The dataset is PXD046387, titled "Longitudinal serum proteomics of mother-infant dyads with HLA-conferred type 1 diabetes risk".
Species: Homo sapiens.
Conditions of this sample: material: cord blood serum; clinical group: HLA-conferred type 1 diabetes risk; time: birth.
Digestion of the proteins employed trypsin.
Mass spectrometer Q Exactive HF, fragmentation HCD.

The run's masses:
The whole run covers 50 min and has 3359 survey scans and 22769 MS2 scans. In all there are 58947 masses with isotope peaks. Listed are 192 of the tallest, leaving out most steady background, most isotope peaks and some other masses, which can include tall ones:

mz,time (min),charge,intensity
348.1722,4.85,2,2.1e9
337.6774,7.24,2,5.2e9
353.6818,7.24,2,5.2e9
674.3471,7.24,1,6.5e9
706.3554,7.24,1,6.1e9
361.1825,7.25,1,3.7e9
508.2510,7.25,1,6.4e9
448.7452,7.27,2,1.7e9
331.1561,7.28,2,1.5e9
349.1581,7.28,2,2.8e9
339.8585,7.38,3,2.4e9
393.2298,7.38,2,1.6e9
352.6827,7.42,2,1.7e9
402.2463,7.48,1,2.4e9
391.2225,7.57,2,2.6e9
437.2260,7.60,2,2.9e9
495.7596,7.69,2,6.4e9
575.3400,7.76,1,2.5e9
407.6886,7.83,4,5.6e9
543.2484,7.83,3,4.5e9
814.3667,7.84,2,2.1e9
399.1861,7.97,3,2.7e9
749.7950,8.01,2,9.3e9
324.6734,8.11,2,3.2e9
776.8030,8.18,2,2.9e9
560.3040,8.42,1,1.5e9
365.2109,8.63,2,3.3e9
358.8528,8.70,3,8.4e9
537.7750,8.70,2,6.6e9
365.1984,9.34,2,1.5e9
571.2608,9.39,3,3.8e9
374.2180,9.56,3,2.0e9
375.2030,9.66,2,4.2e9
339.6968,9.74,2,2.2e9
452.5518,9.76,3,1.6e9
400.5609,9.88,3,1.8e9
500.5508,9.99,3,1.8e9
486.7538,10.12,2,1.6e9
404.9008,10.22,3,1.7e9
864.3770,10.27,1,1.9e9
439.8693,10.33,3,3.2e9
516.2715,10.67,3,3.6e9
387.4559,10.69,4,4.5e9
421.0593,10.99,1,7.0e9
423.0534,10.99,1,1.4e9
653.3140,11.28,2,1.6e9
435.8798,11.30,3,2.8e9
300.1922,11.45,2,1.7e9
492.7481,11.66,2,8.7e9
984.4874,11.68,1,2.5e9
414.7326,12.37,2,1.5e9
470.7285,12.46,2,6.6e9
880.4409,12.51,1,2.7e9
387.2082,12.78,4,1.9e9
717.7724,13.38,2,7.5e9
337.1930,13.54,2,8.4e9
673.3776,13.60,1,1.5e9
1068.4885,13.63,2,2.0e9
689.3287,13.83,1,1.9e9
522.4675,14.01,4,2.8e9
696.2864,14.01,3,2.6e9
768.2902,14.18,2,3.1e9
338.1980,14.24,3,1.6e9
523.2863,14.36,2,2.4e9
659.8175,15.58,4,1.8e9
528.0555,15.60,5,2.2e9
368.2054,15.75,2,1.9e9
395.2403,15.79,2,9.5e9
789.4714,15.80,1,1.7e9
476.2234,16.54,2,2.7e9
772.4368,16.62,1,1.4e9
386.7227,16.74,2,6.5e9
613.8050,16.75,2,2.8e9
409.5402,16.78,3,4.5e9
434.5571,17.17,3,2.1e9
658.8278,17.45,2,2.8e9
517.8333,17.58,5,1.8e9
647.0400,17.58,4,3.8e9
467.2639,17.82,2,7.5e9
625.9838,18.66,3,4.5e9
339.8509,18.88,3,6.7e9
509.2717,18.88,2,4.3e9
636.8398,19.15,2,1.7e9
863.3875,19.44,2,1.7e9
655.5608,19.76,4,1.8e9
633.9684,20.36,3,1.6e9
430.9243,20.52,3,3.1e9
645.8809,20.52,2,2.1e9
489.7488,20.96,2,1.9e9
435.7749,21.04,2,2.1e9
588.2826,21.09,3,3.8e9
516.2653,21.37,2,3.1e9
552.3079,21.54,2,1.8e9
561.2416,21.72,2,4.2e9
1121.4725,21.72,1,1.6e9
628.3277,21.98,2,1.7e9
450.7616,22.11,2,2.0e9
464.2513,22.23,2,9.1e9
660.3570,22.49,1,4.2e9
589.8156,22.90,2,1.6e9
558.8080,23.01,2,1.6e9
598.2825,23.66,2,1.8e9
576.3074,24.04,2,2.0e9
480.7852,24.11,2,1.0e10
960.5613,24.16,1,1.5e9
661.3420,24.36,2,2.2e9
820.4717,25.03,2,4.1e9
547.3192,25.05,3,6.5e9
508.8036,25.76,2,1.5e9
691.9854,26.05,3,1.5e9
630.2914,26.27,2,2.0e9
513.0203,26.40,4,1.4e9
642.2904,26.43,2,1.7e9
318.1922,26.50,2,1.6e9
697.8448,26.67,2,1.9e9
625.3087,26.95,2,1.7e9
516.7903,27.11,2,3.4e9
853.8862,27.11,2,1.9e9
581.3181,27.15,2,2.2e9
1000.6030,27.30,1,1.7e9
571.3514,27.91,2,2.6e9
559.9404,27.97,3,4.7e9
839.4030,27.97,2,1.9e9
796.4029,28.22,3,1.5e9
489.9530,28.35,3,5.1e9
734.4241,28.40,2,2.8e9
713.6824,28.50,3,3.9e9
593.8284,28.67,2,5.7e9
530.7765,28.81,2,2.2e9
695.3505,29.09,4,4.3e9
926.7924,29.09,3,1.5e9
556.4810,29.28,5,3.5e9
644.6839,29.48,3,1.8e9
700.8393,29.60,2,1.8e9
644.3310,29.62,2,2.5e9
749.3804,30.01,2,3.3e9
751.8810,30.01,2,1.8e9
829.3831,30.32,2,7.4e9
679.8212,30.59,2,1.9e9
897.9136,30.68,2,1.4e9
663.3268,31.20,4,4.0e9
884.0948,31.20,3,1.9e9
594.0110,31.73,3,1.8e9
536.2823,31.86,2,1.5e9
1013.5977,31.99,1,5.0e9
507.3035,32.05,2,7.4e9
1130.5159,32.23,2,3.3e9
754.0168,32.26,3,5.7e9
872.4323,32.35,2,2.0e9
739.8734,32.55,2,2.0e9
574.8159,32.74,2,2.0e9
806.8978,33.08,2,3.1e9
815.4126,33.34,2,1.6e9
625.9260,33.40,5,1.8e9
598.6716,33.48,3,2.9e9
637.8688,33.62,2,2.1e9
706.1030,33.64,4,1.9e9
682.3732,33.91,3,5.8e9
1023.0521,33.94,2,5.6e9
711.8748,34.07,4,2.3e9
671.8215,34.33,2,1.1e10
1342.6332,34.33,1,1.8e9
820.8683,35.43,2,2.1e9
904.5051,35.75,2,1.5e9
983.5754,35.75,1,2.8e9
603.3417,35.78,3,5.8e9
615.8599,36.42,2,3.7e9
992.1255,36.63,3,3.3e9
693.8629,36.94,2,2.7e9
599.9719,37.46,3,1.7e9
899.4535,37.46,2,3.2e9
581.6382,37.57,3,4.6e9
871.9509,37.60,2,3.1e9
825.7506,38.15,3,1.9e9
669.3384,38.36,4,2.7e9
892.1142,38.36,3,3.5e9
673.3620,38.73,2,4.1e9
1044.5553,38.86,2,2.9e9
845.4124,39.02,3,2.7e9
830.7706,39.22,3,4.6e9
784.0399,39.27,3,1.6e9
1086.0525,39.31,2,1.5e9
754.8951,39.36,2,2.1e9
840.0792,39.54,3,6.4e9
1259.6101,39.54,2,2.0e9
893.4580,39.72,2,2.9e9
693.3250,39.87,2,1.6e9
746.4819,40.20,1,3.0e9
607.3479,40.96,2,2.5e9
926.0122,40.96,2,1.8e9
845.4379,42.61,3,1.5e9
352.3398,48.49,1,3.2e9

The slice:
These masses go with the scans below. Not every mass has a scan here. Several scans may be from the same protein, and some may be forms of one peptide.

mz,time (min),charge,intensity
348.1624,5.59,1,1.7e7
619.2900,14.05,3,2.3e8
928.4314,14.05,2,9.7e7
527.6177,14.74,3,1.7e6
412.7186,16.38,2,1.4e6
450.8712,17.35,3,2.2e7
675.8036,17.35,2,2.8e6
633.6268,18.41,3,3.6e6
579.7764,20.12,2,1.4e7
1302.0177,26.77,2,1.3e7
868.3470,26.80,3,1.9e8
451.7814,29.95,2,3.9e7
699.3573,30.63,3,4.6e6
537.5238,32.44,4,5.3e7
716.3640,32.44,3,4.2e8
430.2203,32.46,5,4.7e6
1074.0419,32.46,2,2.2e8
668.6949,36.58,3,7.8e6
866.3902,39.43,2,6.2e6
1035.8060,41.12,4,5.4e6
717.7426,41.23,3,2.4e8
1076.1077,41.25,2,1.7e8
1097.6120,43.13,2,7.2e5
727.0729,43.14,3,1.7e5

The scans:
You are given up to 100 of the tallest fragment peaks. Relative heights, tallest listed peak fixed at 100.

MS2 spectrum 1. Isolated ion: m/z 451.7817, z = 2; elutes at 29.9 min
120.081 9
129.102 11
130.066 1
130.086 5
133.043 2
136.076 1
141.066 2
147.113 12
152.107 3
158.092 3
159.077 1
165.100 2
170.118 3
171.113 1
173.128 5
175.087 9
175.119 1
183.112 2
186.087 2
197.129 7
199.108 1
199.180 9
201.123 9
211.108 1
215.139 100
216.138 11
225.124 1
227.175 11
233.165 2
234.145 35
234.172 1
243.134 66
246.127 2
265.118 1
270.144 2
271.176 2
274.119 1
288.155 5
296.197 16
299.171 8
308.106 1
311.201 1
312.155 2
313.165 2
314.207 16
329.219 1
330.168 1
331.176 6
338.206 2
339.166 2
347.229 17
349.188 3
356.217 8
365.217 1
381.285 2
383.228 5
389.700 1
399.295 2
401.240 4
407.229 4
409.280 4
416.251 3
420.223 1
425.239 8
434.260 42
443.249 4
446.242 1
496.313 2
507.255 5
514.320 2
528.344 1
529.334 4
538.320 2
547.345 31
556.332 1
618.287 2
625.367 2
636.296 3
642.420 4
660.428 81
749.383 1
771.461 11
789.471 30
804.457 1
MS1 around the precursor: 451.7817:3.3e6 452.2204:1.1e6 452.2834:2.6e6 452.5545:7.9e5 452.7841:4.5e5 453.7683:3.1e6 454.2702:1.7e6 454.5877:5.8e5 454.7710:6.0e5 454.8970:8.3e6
Fragment matches: y1 +K (147.11); y2 +S (234.15); y3 +L (347.23); y4 +S (434.26); y5 +L (547.35); y6 +L (660.43); y7 +E (789.47); b2 +LE (243.13); b3 +L (356.22); b5 +LS (556.33); y1-H2O (129.10); y1-NH3 (130.09); y3-H2O (329.22); y4-H2O (416.25); y5-H2O (529.33); y6-H2O (642.42); y7-H2O (771.46); b2-H2O (225.12); b3-H2O (338.21); b5-H2O (538.32); a2 (215.14); internal LS-CO (173.13); internal LS-H2O (183.11); internal LL-CO (199.18); internal LS (201.12); internal LL (227.18); internal SLS-H2O (270.14); internal SLS (288.16); internal LLS-H2O (296.20); internal LLS (314.21); internal LSLS (401.24); internal ELLS (443.25)
Proposed sequence: LELLSLSK [very strong, 99%]
From: Carboxypeptidase N subunit 2 (CPN2, P22792) (or a close relative)

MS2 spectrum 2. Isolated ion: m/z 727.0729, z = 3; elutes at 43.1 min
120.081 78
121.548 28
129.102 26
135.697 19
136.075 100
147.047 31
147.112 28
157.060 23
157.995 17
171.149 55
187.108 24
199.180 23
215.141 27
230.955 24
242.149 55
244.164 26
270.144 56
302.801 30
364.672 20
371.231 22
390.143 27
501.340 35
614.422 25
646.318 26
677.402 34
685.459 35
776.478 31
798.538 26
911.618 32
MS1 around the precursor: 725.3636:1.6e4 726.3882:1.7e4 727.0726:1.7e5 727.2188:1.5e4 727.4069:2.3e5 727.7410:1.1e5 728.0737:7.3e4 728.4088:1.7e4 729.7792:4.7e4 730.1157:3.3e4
Fragment matches: y1 +K (147.11); y4 +LQL (501.34); y5 +L (614.42); y6 +A (685.46); y7 +L (798.54); y8 +L (911.62); b1 +(fo)-Q (157.06); b2 +L (270.14); b5 +YNV (646.32); y1-H2O (129.10); y3-NH3 (371.23); a2 (242.15); immonium Y (136.08)
Proposed sequence: (fo)-QLYNVEATSYALLALLQLK [strong, 90%]
From: Complement C3 (C3, P01024)

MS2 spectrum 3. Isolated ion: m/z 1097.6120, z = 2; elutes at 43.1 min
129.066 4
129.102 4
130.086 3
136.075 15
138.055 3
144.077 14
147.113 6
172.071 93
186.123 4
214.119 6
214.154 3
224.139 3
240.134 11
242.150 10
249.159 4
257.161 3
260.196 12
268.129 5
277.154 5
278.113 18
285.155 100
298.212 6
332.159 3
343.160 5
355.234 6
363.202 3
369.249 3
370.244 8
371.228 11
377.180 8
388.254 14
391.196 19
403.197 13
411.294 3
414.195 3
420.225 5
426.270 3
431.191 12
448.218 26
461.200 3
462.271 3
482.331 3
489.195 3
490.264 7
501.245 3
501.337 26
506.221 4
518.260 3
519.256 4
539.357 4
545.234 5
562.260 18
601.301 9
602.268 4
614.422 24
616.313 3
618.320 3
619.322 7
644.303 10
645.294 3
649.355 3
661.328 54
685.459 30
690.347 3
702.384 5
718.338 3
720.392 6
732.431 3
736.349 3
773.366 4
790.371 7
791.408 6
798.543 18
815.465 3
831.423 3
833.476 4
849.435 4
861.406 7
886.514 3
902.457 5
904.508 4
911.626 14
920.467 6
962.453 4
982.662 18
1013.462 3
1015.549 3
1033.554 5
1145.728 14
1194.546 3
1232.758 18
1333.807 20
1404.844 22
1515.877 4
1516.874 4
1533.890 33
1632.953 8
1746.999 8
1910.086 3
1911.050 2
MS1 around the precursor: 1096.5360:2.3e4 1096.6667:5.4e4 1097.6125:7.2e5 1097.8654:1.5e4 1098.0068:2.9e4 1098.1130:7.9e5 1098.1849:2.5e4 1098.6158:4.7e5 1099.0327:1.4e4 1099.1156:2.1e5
Relative to scan 2, the neutral mass is about 15.01 Da heavier. Recurring here: scan 2's y1, y4, y5, y6, y7 and y8. Moved by the same mass: scan 2's b1 to 172.07, b2 to 285.16, b5 to 661.33.
Fragment matches: y1 +K (147.11); y2 +L (260.20); y3 +Q (388.25); y4 +L (501.34); y5 +L (614.42); y6 +A (685.46); y7 +L (798.54); y8 +L (911.63); y9 +A (982.66); y10 +Y (1145.73); y11 +S (1232.76); y12 +T (1333.81); y13 +A (1404.84); y14 +E (1533.89); y15 +V (1632.95); y16 +N (1747.00); b1 +(carb)-Q (172.07); b2 +L (285.16); b3 +Y (448.22); b4 +N (562.26); b5 +V (661.33); b6 +E (790.37); b7 +A (861.41); b8 +T (962.45); y1-H2O (129.10); y1-NH3 (130.09); y3-H2O (370.24); y3-NH3 (371.23); y14-H2O (1515.88); b2-NH3 (268.13); b3-NH3 (431.19); b4-NH3 (545.23); b5-NH3 (644.30); b10-H2O (1194.55); a1 (144.08); a2 (257.16); a3 (420.23); internal NV-CO (186.12); internal NV (214.12); internal LQ-CO (214.15); internal LQ (242.15); internal LY-CO (249.16); internal LY (277.15); internal YN (278.11); internal ALL (298.21); internal NVE (343.16); internal LLQ (355.23); internal ALLA (369.25); internal YNV (377.18); internal LYN (391.20); internal LLAL (411.29); internal NVEA (414.20); internal ALLQ (426.27); internal LYNV (490.26); internal YNVE (506.22); immonium Y (136.08); y14-H2O iso1 (1516.87)
Proposed sequence: (carb)-QLYNVEATSYALLALLQLK [strong, 90%]
From: Complement C3 (C3, P01024)

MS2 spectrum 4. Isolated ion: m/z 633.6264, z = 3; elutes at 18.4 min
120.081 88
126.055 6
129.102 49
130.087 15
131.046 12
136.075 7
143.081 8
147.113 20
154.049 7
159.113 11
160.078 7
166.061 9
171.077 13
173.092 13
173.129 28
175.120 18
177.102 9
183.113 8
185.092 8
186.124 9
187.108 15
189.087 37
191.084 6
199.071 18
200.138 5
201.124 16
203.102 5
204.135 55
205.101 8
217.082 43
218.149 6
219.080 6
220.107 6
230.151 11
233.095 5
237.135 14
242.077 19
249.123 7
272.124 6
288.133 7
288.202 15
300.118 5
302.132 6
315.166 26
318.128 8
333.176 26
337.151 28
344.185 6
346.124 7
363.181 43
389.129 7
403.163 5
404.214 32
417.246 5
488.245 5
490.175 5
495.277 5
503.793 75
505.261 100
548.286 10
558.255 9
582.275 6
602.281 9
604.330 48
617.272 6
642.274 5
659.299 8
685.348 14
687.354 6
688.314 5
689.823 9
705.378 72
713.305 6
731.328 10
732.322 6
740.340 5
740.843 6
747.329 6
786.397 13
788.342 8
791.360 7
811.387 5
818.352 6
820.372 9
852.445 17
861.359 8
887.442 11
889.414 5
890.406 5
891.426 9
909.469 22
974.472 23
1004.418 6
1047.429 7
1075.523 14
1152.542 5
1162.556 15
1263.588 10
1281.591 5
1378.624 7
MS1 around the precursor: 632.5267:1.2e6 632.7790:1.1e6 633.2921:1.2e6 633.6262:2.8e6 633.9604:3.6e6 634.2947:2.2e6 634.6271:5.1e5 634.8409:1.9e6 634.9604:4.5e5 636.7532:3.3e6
Fragment matches: y1 +K (147.11); y2 +G (204.14); y3 +E (333.18); y4 +A (404.21); y5 +T (505.26); y6 +V (604.33); y7 +T (705.38); y8 +F (852.45); y9 +G (909.47); y11 +NE (1152.54); y12 +E (1281.59); b1 +(carb)-S (131.05); b3 +EE (389.13); b4 +T (490.18); b7 +KEN (861.36); b9 +EG (1047.43); y1-H2O (129.10); y1-NH3 (130.09); y2-H2O (186.12); y2-NH3 (187.11); y3-H2O (315.17); y7-H2O 2+ (344.19); y12-H2O (1263.59); y15-H2O 2+ (811.39); b2-H2O (242.08); internal TA (173.09); internal TV-CO (173.13); internal TV-H2O (183.11); internal TV (201.12); internal TK (230.15); internal FT (249.12); immonium F (120.08)
Proposed sequence: (carb)-SEETKENEGFTVTAEGK [weak, 60%]; else SEETK(carb)ENEGFTVTAEGK [very weak, 10%]
Localization is not certain.
From: Complement C3 (C3, P01024), if the peptide is right

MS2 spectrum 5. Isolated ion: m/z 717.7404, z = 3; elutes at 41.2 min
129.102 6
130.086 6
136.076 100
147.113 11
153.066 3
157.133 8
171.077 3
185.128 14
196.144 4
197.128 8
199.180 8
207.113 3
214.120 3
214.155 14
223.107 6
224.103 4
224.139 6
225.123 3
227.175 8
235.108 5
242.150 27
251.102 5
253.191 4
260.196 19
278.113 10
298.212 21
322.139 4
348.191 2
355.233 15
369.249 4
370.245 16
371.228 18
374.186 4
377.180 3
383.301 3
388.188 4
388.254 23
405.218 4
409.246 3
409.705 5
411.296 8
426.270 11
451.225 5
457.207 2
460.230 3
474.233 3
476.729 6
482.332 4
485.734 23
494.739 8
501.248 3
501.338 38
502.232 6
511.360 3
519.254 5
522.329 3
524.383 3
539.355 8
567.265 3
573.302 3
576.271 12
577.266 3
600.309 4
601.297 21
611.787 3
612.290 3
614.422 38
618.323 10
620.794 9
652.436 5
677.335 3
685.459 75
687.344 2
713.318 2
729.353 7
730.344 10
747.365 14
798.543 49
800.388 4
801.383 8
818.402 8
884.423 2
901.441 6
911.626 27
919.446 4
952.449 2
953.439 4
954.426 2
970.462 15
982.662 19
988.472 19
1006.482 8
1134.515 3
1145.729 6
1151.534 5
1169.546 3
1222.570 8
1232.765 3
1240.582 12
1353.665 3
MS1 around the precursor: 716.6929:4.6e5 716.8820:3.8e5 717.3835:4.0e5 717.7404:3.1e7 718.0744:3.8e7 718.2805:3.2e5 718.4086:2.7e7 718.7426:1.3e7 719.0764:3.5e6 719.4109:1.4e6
Compared with scan 2, the neutral mass is about 28.00 Da lighter. The peaks in common include scan 2's y1, y4, y5, y6, y7 and y8. Moved by the same mass: scan 2's b2 to 242.15, b5 to 618.32.
Fragment matches: y1 +K (147.11); y2 +L (260.20); y3 +Q (388.25); y4 +L (501.34); y5 +L (614.42); y6 +A (685.46); y7 +L (798.54); y8 +L (911.63); y9 +A (982.66); y10 +Y (1145.73); y11 +S (1232.77); b2 +QL (242.15); b4 +YN (519.25); b5 +V (618.32); b6 +E (747.37); b7 +A (818.40); b8 +T (919.45); b9 +S (1006.48); b10 +Y (1169.55); b11 +A (1240.58); b12 +L (1353.67); y1-H2O (129.10); y1-NH3 (130.09); y3-H2O (370.25); y3-NH3 (371.23); b2-H2O (224.14); b2-NH3 (225.12); b3-NH3 (388.19); b4-H2O (501.25); b4-NH3 (502.23); b5-H2O (600.31); b5-NH3 (601.30); b6-H2O (729.35); b6-NH3 (730.34); b7-H2O (800.39); b7-NH3 (801.38); b8-H2O (901.44); b9-H2O (988.47); b10-H2O (1151.53); b11-H2O (1222.57); a2 (214.16); internal AL-CO (157.13); internal AL (185.13); internal LL-CO (199.18); internal YA-CO (207.11); internal NV (214.12); internal SY-CO (223.11); internal LL (227.18); internal YA (235.11); internal SY (251.10); internal YN (278.11); internal ALL (298.21); internal SYA (322.14); internal YAL (348.19); internal LLQ (355.23); internal ALLA (369.25); internal YNV (377.18); internal LLAL (411.30); internal ALLQ (426.27); immonium Y (136.08)
Proposed sequence: QLYNVEATSYALLALLQLK [very strong, 99%]
From: Complement C3 (C3, P01024)

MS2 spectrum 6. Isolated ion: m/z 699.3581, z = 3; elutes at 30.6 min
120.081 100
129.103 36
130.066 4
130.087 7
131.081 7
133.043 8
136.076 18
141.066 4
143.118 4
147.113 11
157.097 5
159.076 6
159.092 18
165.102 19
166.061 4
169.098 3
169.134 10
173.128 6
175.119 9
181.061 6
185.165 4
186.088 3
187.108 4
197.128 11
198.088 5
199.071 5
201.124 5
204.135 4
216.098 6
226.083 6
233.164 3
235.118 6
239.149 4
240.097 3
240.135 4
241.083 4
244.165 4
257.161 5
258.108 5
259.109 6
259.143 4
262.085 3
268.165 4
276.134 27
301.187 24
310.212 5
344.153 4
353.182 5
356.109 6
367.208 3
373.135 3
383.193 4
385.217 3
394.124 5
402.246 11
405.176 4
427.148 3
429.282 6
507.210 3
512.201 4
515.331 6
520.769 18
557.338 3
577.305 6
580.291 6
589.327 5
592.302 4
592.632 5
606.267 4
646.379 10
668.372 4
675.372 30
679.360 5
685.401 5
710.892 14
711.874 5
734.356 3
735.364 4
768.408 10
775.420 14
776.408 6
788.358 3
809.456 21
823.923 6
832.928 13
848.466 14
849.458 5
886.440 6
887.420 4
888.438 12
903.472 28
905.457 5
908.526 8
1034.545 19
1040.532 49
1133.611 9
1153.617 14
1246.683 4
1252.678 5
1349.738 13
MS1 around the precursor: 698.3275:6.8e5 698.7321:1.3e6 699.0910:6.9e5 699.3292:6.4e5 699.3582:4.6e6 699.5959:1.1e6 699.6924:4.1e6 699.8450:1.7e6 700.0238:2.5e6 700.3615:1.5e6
Fragment matches: y1 +R (175.12); y4 +GGL (402.25); y5 +I (515.33); y7 +EM (775.42); y8 +Q (903.47); y9 +H (1040.53); y9 2+ (520.77); y10 +I (1153.62); y11 +V (1252.68); y12 +P (1349.74); y12 2+ (675.37); y13 2+ +A (710.89); y14 2+ +D (768.41); y15 2+ +E (832.93); b2 +GV (157.10); y4-NH3 (385.22); y8-NH3 (886.44); y15-H2O 2+ (823.92); y16-NH3 2+ (888.44); a2 (129.10); internal AP (169.10); internal PV-CO (169.13); internal PV (197.13); internal QE-H2O (240.10); internal QE (258.11); internal APV (268.17); internal FQ (276.13); internal PVI (310.21); internal QED (373.14); internal DAPV (383.19); internal FQE (405.18); immonium F (120.08)
Proposed sequence: GVFQEDAPVIHQEMIGGLR [very strong, 99%]
From: Complement C3 (C3, P01024)

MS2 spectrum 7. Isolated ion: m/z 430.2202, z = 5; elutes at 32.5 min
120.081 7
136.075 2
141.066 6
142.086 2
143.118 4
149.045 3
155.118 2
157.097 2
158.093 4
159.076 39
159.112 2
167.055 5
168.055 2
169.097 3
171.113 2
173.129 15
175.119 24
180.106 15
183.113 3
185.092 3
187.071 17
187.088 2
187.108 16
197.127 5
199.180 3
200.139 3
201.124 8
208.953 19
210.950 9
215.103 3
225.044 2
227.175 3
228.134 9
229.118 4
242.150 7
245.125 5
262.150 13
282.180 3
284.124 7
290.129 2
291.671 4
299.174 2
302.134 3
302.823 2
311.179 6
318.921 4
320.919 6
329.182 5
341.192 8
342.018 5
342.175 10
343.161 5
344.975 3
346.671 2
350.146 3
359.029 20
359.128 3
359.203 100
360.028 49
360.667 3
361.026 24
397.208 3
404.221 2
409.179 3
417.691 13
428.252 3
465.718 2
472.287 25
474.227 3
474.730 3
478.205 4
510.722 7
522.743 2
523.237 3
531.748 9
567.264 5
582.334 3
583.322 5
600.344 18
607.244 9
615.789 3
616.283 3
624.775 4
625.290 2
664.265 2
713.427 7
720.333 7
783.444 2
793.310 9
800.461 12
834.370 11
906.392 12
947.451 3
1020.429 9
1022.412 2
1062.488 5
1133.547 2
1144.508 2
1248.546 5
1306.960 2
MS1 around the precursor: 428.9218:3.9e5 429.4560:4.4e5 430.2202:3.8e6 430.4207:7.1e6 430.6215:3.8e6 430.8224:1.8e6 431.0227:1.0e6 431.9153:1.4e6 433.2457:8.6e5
Fragment matches: y1 +R (175.12); y2 +S (262.15); y3 +P (359.20); y3 2+ (180.11); y4 +L (472.29); y5 +Q (600.34); y6 +L (713.43); y7 +S (800.46); b2 +DA (187.07); b3 +P (284.12); b6 +DHQ (664.27); b7 +E (793.31); b8 +L (906.39); b9 +N (1020.43); b9 2+ (510.72); b10 2+ +L (567.26); b11 +D (1248.55); b11 2+ (624.78); y1-NH3 (158.09); y2-NH3 (245.13); y3-H2O (341.19); y3-NH3 (342.18); y4-NH3 2+ (228.13); y5-H2O (582.33); y5-NH3 (583.32); y5-H2O 2+ (291.67); a2 (159.08); internal PS-CO (157.10); internal VS-CO (159.11); internal AP (169.10); internal SL-CO (173.13); internal SL-H2O (183.11); internal PS (185.09); internal VS (187.11); internal SL (201.12); internal DV (215.10); internal LD (229.12); internal LQ (242.15); internal DVS (302.13); internal SLQ (329.18); internal NLD (343.16); internal PDH (350.15); internal VSLQ (428.25); internal PDHQ (478.21); internal PDHQE (607.24); internal PDHQEL (720.33)
Proposed sequence: DAPDHQELNLDVSLQLPSR [very strong, 99%]
From: Complement C3 (C3, P01024)

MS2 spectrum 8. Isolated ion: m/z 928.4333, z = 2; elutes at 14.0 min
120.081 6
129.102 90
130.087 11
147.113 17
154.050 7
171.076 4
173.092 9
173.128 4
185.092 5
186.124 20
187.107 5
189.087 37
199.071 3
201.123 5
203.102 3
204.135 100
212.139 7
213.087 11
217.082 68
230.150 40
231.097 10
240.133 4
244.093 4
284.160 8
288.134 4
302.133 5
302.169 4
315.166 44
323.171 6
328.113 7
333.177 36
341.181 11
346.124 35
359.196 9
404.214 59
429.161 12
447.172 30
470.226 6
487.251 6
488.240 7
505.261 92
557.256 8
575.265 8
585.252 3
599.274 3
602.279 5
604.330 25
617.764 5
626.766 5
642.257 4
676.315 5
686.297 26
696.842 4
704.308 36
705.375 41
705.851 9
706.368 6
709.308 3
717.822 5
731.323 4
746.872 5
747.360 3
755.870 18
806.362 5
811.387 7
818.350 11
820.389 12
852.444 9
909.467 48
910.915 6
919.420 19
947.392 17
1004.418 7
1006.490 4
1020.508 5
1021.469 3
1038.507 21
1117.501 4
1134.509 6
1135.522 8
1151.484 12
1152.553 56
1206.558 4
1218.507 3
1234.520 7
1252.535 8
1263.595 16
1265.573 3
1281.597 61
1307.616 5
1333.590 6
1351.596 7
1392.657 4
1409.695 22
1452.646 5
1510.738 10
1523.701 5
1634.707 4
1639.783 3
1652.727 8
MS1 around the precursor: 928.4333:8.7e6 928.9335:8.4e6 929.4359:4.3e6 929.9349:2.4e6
Fragment matches: y1 +K (147.11); y2 +G (204.14); y3 +E (333.18); y4 +A (404.21); y5 +T (505.26); y6 +V (604.33); y7 +T (705.38); y8 +F (852.44); y9 +G (909.47); y10 +E (1038.51); y11 +N (1152.55); y12 +E (1281.60); y13 +K (1409.70); y14 +T (1510.74); y14 2+ (755.87); y15 +E (1639.78); y15 2+ (820.39); b2 +SE (217.08); b3 +E (346.12); b4 +T (447.17); b5 +K (575.27); b6 +E (704.31); b7 +N (818.35); b8 +E (947.39); b9 +G (1004.42); b10 +F (1151.48); b11 +T (1252.54); b11 2+ (626.77); b12 +V (1351.60); b13 +T (1452.65); b14 +A (1523.70); b15 +E (1652.73); y1-H2O (129.10); y1-NH3 (130.09); y2-H2O (186.12); y2-NH3 (187.11); y3-H2O (315.17); y5-H2O (487.25); y5-NH3 (488.24); y10-H2O (1020.51); y11-NH3 (1135.52); y12-H2O (1263.60); y13-NH3 (1392.66); y13-NH3 2+ (696.84); y14-H2O 2+ (746.87); y14-NH3 2+ (747.36); y15-H2O 2+ (811.39); b2-H2O (199.07); b3-H2O (328.11); b4-H2O (429.16); b5-H2O (557.26); b6-H2O (686.30); b11-H2O (1234.52); b11-H2O 2+ (617.76); b12-H2O (1333.59); b13-H2O 2+ (717.82); b15-H2O (1634.71); a2 (189.09); a6 (676.32); parent-H2O 2+ (919.42); internal TA (173.09); internal TV-CO (173.13); internal TV (201.12); internal ET-CO (203.10); internal TK-H2O (212.14); internal ET-H2O (213.09); internal TK (230.15); internal ET (231.10); internal EN (244.09); internal TVT-H2O (284.16); internal TAE (302.13); internal TVT (302.17); immonium F (120.08)
Proposed sequence: SEETKENEGFTVTAEGK [very strong, 99%]
From: Complement C3 (C3, P01024)

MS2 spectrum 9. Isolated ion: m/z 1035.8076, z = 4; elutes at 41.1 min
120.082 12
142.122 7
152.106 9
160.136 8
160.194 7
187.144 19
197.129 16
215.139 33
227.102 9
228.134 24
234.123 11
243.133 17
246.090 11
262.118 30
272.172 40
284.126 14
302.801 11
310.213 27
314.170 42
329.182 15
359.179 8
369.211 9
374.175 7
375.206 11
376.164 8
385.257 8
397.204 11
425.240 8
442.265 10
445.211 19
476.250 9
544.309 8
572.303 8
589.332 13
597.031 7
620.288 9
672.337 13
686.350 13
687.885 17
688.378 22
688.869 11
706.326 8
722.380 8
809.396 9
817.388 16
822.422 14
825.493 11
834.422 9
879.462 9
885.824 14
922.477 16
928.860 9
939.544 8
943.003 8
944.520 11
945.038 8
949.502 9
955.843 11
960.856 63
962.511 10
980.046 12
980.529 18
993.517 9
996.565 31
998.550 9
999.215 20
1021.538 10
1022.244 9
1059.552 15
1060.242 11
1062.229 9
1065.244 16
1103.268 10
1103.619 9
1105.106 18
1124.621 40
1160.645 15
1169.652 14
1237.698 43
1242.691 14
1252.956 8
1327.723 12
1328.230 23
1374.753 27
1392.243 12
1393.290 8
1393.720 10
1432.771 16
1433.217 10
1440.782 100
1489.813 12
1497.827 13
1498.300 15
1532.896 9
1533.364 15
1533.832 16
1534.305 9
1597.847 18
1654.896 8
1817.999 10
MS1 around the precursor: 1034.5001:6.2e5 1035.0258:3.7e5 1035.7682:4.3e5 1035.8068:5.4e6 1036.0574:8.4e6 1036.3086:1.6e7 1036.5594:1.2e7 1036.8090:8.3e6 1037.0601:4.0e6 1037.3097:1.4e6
Fragment matches: y2 +PR (272.17); y3 +L (385.26); y7 (825.49); y8 +N (939.54); y9 +G (996.57); y10 +Q (1124.62); y11 +L (1237.70); y12 +H (1374.75); y12 2+ (687.89); y17 2+ (944.52); y18 2+ +A (980.05); y20 2+ +HL (1105.11); y22 2+ +FQ (1242.69); y24 2+ +GL (1327.72); y25 2+ +E (1392.24); y26 2+ +P (1440.78); y26 3+ (960.86); y27 3+ +L (998.55); y28 3+ +A (1022.24); y29 3+ +E (1065.24); b2 +LT (215.14); b4 +LN (442.27); b5 +F (589.33); b7 +NM (834.42); y21-NH3 2+ (1160.65); b2-H2O (197.13); b3-H2O (310.21); b4-NH3 (425.24); b5-NH3 (572.30); b6-NH3 (686.35); b7-NH3 (817.39); a2 (187.14); internal PE (227.10); internal LN (228.13); internal NF-CO (234.12); internal LE (243.13); internal NM (246.09); internal NF (262.12); internal PEG (284.13); internal LEA (314.17); internal TLN (329.18); internal MLE (374.18); internal LNF (375.21); internal NFN (376.16); internal MLEA (445.21); internal TLNF (476.25); internal PEGLFQ (672.34); immonium F (120.08); y24 2+ iso1 (1328.23)
Proposed sequence: LTLNFNMLEALPEGLFQHLAALESLHLQGNQLQALPR [very strong, 99%]
From: Carboxypeptidase N subunit 2 (CPN2, P22792)

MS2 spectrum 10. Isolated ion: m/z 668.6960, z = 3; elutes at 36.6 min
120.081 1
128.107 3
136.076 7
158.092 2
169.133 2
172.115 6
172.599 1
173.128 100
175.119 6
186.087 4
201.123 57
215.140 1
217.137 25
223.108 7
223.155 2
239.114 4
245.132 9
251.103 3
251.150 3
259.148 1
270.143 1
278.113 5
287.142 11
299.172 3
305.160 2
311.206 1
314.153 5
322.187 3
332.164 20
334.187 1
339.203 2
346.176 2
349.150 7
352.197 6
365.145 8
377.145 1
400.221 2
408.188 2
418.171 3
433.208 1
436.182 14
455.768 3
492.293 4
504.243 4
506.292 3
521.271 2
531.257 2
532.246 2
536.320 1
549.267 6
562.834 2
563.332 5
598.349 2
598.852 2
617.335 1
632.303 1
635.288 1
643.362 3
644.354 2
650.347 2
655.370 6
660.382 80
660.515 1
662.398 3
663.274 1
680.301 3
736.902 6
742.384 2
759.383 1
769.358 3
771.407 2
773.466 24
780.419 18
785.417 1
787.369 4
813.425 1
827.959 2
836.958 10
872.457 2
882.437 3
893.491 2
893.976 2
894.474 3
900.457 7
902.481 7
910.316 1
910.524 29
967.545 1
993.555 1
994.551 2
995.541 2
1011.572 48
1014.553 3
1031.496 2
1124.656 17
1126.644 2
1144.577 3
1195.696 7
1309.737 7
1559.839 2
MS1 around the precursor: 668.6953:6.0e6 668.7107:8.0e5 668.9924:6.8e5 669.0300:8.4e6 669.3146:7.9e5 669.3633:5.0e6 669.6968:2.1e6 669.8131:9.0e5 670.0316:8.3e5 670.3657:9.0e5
Fragment matches: y1 +R (175.12); y2 +F (322.19); y4 +GI (492.29); y5 +A (563.33); y6 +P (660.38); y7 +L (773.47); y8 +H (910.52); y8 2+ (455.77); y9 +T (1011.57); y9 2+ (506.29); y10 +I (1124.66); y10 2+ (562.83); y11 +A (1195.70); y11 2+ (598.35); y12 +N (1309.74); y12 2+ (655.37); y13 2+ +Y (736.90); y14 +S (1559.84); y14 2+ (780.42); y15 2+ +L (836.96); y16 2+ +M (902.48); b2 +SL (201.12); b3 +M (332.16); y1-NH3 (158.09); y2-NH3 (305.16); y6-NH3 (643.36); y8-NH3 (893.49); y9-H2O (993.56); y9-NH3 (994.55); y14-H2O 2+ (771.41); y15-H2O 2+ (827.96); y16-NH3 2+ (893.98); b3-H2O (314.15); a2 (173.13); internal NA (186.09); internal IT (215.14); internal LM-CO (217.14); internal SY-CO (223.11); internal HL-CO (223.16); internal TH (239.11); internal LM (245.13); internal SY (251.10); internal HL (251.15); internal YN (278.11); internal NAI (299.17); internal ITH-H2O (334.19); internal LPAG (339.20); internal YNA (349.15); internal ITH (352.20); internal SYN (365.15); internal NAIT (400.22); internal SYNA (436.18); immonium F (120.08); immonium Y (136.08); y11 2+ iso1 (598.85); y16-NH3 2+ iso1 (894.47)
Proposed sequence: SLMLSYNAITHLPAGIFR [very strong, 99%]
From: Carboxypeptidase N subunit 2 (CPN2, P22792)

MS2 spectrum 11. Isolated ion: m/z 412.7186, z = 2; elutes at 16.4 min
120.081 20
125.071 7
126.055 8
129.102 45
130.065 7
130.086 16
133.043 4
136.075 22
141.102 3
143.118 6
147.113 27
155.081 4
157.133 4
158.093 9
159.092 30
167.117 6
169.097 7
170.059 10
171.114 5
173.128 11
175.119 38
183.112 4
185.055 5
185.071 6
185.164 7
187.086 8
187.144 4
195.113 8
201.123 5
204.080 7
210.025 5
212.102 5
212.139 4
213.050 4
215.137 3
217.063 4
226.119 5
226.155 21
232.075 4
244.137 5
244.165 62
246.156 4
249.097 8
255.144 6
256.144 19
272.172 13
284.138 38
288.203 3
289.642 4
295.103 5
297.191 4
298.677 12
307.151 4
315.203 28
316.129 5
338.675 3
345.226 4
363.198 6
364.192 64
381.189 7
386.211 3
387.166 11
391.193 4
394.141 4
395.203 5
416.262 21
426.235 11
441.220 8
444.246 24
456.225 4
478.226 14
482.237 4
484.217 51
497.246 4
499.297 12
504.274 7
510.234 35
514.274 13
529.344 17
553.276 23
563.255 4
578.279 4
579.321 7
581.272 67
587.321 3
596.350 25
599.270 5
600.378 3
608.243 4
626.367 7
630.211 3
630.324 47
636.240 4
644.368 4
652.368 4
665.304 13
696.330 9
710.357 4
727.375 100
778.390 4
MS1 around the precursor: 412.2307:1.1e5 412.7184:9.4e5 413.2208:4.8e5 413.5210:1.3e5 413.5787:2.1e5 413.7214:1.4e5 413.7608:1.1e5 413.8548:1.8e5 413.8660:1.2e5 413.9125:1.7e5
Fragment matches: y1 +K (147.11); y2 +P (244.17); y3 +A (315.20); y4 +E (444.25); y5 +W (630.32); y6 +P (727.38); y6 2+ (364.19); b2 +PP (195.11); b3 +W (381.19); b4 +E (510.23); b5 +A (581.27); y1-H2O (129.10); y1-NH3 (130.09); y2-H2O (226.16); y3-H2O (297.19); y4-H2O (426.24); y5-NH3 2+ (307.15); b5-H2O (563.26); a2 (167.12); a4 (482.24); a5 (553.28); internal AP-CO (141.10); internal AP (169.10); internal PW-CO (256.14); internal PW (284.14); internal WE (316.13); internal WEA (387.17); internal PWEA (484.22); immonium W (159.09)
Proposed sequence: PPWEAPK [very strong, 99%]
From: Coagulation factor XII (F12, P00748)

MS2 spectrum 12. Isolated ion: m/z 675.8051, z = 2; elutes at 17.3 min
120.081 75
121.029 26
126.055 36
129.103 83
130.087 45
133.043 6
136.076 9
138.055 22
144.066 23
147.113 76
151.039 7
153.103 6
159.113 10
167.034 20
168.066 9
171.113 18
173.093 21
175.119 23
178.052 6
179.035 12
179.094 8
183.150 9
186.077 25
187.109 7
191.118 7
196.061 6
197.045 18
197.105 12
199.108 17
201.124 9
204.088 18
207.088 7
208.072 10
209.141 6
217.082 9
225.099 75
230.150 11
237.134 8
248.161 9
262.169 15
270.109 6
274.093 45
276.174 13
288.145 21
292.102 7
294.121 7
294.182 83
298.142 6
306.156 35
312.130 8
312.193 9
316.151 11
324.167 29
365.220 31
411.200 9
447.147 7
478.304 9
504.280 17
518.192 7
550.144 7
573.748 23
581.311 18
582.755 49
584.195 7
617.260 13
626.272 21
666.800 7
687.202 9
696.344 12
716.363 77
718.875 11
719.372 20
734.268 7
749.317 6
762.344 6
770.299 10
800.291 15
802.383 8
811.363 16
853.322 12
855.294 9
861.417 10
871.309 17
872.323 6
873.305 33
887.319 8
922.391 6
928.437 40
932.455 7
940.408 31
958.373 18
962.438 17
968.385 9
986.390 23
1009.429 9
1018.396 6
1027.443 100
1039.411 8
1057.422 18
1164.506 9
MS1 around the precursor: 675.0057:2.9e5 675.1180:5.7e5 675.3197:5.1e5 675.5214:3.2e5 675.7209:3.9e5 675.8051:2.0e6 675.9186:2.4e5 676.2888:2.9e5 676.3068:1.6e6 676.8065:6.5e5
Fragment matches: y1 +K (147.11); y2 +F (294.18); y3 +A (365.22); y4 +L (478.30); y5 +C (581.31); y6 +D (696.34); y7 +D (811.36); y8 +E (940.41); y9 +S (1027.44); y10 +H (1164.51); y10 2+ (582.76); y11 2+ +S (626.27); b2 +VS (187.11); b3 +H (324.17); b4 +S (411.20); b7 +EDD (770.30); b8 +C (873.31); b9 +L (986.39); b10 +A (1057.42); y1-H2O (129.10); y1-NH3 (130.09); y8-H2O (922.39); y9-H2O (1009.43); y10-H2O 2+ (573.75); y11-H2O 2+ (617.26); b3-H2O (306.16); b8-H2O (855.29); b9-H2O (968.39); b10-H2O (1039.41); a2 (159.11); parent-H2O 2+ (666.80); internal SH-CO (197.11); internal SH-H2O (207.09); internal SE (217.08); internal SH (225.10); internal SHS-H2O (294.12); internal SHS (312.13); immonium F (120.08)
Proposed sequence: VSHSEDDCLAFK [very strong, 99%]
From: Complement C3 (C3, P01024)

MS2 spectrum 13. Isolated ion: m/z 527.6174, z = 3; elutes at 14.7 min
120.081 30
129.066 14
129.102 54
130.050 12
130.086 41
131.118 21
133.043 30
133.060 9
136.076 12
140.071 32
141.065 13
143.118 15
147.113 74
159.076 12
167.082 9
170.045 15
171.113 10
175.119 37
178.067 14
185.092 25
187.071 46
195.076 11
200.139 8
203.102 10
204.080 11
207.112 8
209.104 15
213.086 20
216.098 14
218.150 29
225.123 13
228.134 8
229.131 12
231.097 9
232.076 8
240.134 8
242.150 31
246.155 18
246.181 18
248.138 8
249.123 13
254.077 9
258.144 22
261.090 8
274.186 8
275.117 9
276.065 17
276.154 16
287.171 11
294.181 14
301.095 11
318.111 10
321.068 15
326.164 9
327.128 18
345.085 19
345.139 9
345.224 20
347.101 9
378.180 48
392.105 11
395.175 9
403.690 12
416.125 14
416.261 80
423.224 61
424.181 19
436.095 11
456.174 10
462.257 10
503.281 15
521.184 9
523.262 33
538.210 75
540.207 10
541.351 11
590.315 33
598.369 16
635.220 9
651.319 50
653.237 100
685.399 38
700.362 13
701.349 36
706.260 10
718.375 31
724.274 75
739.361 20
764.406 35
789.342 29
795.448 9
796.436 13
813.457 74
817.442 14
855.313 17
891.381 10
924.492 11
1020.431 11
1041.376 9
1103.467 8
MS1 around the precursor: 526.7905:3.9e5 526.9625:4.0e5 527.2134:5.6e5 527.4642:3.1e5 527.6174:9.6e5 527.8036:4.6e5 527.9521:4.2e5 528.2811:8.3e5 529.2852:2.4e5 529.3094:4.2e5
Fragment matches: y1 +K (147.11); y2 +V (246.18); y5 +GAE (503.28); y6 +S (590.32); y7 +Q (718.38); y8 +V (817.44); b2 +AH (209.10); b5 +SQV (523.26); b6 +Q (651.32); b6 2+ (326.16); b7 +L (764.41); y1-H2O (129.10); y1-NH3 (130.09); y7-H2O (700.36); y7-NH3 (701.35)
Proposed sequence: AHSQVQLVQSGAEVK [very strong, 99%]
From: Immunoglobulin heavy variable 1-3 (IGHV1-3, A0A0C4DH29) (or a close relative)

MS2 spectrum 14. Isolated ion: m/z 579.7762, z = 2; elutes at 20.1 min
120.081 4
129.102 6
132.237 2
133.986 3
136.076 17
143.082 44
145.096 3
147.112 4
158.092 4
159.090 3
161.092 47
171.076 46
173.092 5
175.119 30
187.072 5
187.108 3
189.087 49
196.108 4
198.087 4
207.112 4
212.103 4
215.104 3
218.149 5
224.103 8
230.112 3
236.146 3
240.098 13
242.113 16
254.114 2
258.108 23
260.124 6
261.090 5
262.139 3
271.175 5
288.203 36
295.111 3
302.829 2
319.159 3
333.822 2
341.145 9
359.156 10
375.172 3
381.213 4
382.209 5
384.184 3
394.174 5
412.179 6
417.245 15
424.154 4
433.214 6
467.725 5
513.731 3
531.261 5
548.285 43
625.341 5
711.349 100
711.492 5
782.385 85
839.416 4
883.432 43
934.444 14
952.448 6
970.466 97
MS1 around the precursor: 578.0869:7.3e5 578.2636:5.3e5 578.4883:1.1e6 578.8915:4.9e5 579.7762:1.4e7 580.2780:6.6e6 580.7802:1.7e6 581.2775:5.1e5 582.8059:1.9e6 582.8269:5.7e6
Fragment matches: y1 +R (175.12); y2 +L (288.20); y3 +E (417.25); y4 +M (548.29); y5 +Y (711.35); y6 +A (782.39); y7 +T (883.43); y8 +S (970.47); b2 +ST (189.09); y1-NH3 (158.09); y2-NH3 (271.18); y4-NH3 (531.26); y7-H2O 2+ (433.21); y8-H2O (952.45); b2-H2O (171.08); b3-H2O (258.11); b4-H2O (359.16); a2 (161.09); internal TA-CO (145.10); internal TA (173.09); internal STA-H2O (242.11); internal STA (260.12); internal ME (261.09); internal YM (295.11); internal YME (424.15); immonium Y (136.08)
Proposed sequence: STSTAYMELR [very strong, 99%]
From: Immunoglobulin heavy variable 1-18 (IGHV1-18, A0A0C4DH31)

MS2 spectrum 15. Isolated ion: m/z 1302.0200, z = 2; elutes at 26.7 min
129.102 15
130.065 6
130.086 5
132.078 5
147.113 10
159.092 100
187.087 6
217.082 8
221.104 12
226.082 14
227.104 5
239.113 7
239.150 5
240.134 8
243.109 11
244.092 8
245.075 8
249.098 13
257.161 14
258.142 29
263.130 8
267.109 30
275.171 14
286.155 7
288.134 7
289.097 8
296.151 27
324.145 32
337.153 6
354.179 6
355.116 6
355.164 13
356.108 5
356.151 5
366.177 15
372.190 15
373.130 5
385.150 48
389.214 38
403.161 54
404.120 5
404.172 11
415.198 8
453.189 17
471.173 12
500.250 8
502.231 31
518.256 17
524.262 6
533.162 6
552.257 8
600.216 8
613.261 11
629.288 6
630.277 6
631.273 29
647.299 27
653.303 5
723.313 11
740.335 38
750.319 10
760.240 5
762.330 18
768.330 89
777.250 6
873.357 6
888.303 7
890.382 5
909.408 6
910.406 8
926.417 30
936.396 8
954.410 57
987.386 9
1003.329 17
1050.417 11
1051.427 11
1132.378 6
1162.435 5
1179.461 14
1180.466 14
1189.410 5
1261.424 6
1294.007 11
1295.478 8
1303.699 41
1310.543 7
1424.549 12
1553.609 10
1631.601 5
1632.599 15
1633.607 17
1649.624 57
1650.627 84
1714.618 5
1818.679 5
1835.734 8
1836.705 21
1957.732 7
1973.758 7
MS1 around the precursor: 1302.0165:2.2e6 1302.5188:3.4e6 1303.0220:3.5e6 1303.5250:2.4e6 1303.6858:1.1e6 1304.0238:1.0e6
Fragment matches: y1 +K (147.11); y2 +Q (275.17); y3 +N (389.21); y4 +E (518.26); y5 +E (647.30); y6 +D (762.33); y7 +Q (890.38); y8 +C(cam) (1050.42); y9 +E (1179.46); y13 (1649.62); b2 +DT (217.08); b3 +W (403.16); b4 +V (502.23); b5 +E (631.27); b6 +H (768.33); b7 +W (954.41); b12 (1553.61); y1-H2O (129.10); y1-NH3 (130.09); y2-H2O (257.16); y2-NH3 (258.14); y3-NH3 (372.19); y4-H2O (500.25); y5-H2O (629.29); y5-NH3 (630.28); y7-NH3 (873.36); y9-NH3 (1162.44); y13-H2O (1631.60); y13-NH3 (1632.60); y14-NH3 (1818.68); b3-H2O (385.15); b5-H2O (613.26); b6-H2O (750.32); b7-H2O (936.40); a6 (740.34); a7 (926.42); internal PE (227.10); internal EH-CO (239.11); internal NQ (243.11); internal QD (244.09); internal ED (245.08); internal EH-H2O (249.10); internal EH (267.11); internal WV (286.16); internal TW (288.13); internal C(cam)Q (289.10); internal HW-CO (296.15); internal HW (324.15); internal VEH (366.18); internal C(cam)QD (404.12); internal WVE (415.20); internal EHW (453.19); internal PEED (471.17); internal DEC(cam)Q (533.16); internal WVEH (552.26); internal PEEDE (600.22); immonium W (159.09); y8 iso1 (1051.43); y9 iso1 (1180.47); y13-NH3 iso1 (1633.61); y13 iso1 (1650.63)
Proposed sequence: DTWVEHWPEEDEC(cam)QDEENQK [very strong, 99%]
From: Complement C3 (C3, P01024)

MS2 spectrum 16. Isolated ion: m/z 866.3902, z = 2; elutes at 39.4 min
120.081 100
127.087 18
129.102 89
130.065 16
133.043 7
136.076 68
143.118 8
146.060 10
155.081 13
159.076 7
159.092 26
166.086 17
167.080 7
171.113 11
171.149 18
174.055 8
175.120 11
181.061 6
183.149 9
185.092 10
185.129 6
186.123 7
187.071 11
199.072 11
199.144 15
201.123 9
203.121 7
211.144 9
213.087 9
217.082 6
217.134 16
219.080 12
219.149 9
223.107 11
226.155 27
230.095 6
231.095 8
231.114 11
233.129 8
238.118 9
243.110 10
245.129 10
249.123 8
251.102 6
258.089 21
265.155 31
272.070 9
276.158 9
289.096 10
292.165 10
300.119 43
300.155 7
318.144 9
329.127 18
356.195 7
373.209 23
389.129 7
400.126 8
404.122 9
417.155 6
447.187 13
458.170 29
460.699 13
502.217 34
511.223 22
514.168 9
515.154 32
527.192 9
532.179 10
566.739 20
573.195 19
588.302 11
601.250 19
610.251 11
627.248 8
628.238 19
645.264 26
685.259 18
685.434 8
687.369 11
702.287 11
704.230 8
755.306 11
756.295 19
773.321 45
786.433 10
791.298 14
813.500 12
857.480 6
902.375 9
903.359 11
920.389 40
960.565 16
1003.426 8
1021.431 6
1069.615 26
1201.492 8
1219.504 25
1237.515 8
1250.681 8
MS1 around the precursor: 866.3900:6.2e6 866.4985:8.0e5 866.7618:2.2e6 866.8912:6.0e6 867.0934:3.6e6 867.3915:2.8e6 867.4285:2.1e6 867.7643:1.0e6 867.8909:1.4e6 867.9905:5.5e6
Fragment matches: y1 +F (166.09); y2 +V (265.16); b2 +QC(cam) (289.10); b3 +Q (417.16); b4 +D (532.18); b5 +L (645.26); b6 +G (702.29); b7 +A (773.32); b8 +F (920.39); b9 +T (1021.43); b11 +ES (1237.52); b2-NH3 (272.07); b3-NH3 (400.13); b4-H2O (514.17); b4-NH3 (515.15); b5-H2O (627.25); b5-NH3 (628.24); b6-NH3 (685.26); b7-H2O (755.31); b7-NH3 (756.30); b8-H2O (902.38); b8-NH3 (903.36); b9-H2O (1003.43); b11-H2O (1219.50); internal C(cam)QD (404.12); internal ESMV (447.19); immonium F (120.08); immonium C(cam) (133.04)
Proposed sequence: QC(cam)QDLGAFTESMVVF [very strong, 99%]
From: Complement C3 (C3, P01024)

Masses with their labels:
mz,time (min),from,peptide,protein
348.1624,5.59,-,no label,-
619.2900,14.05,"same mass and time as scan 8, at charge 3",SEETKENEGFTVTAEGK,C3
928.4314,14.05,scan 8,SEETKENEGFTVTAEGK,C3
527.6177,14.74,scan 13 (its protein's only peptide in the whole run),AHSQVQLVQSGAEVK,IGHV1-3 (or a close relative) (rests on one peptide)
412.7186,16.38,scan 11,PPWEAPK,F12
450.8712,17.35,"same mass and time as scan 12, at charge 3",VSHSEDDCLAFK,C3
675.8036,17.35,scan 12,VSHSEDDCLAFK,C3
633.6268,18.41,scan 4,(carb)-SEETKENEGFTVTAEGK (uncertain),"C3, if the peptide is right"
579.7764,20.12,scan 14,STSTAYMELR,IGHV1-18
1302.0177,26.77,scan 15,DTWVEHWPEEDEC(cam)QDEENQK,C3
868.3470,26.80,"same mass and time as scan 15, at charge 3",DTWVEHWPEEDEC(cam)QDEENQK,C3
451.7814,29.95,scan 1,LELLSLSK,CPN2 (or a close relative)
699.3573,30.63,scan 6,GVFQEDAPVIHQEMIGGLR,C3
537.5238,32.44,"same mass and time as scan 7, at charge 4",DAPDHQELNLDVSLQLPSR,C3
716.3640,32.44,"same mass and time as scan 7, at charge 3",DAPDHQELNLDVSLQLPSR,C3
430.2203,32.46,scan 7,DAPDHQELNLDVSLQLPSR,C3
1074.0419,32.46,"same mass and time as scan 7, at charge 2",DAPDHQELNLDVSLQLPSR,C3
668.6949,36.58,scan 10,SLMLSYNAITHLPAGIFR,CPN2
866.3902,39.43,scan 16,QC(cam)QDLGAFTESMVVF,C3
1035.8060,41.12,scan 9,LTLNFNMLEALPEGLFQHLAALESLHLQGNQLQALPR,CPN2
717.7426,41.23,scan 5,QLYNVEATSYALLALLQLK,C3
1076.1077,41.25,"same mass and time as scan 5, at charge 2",QLYNVEATSYALLALLQLK,C3
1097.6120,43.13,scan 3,(carb)-QLYNVEATSYALLALLQLK,C3
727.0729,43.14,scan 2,(fo)-QLYNVEATSYALLALLQLK,C3

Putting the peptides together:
- Scans 1, 9 and 10: 3 peptides of Carboxypeptidase N subunit 2 (CPN2, P22792). These scans cover residues 126-162, 317-334 and 363-370 of its 545 residues. 1 of the peptides could also come from a close relative.
- Scans 2, 3, 5, 6, 7, 8, 12, 15 and 16: 7 peptides of Complement C3 (C3, P01024). These scans cover residues 1116-1134, 1226-1244, 1285-1303, 1321-1337, 1451-1462 and 1625-1659 of its 1663 residues. Scan 4 may belong here too.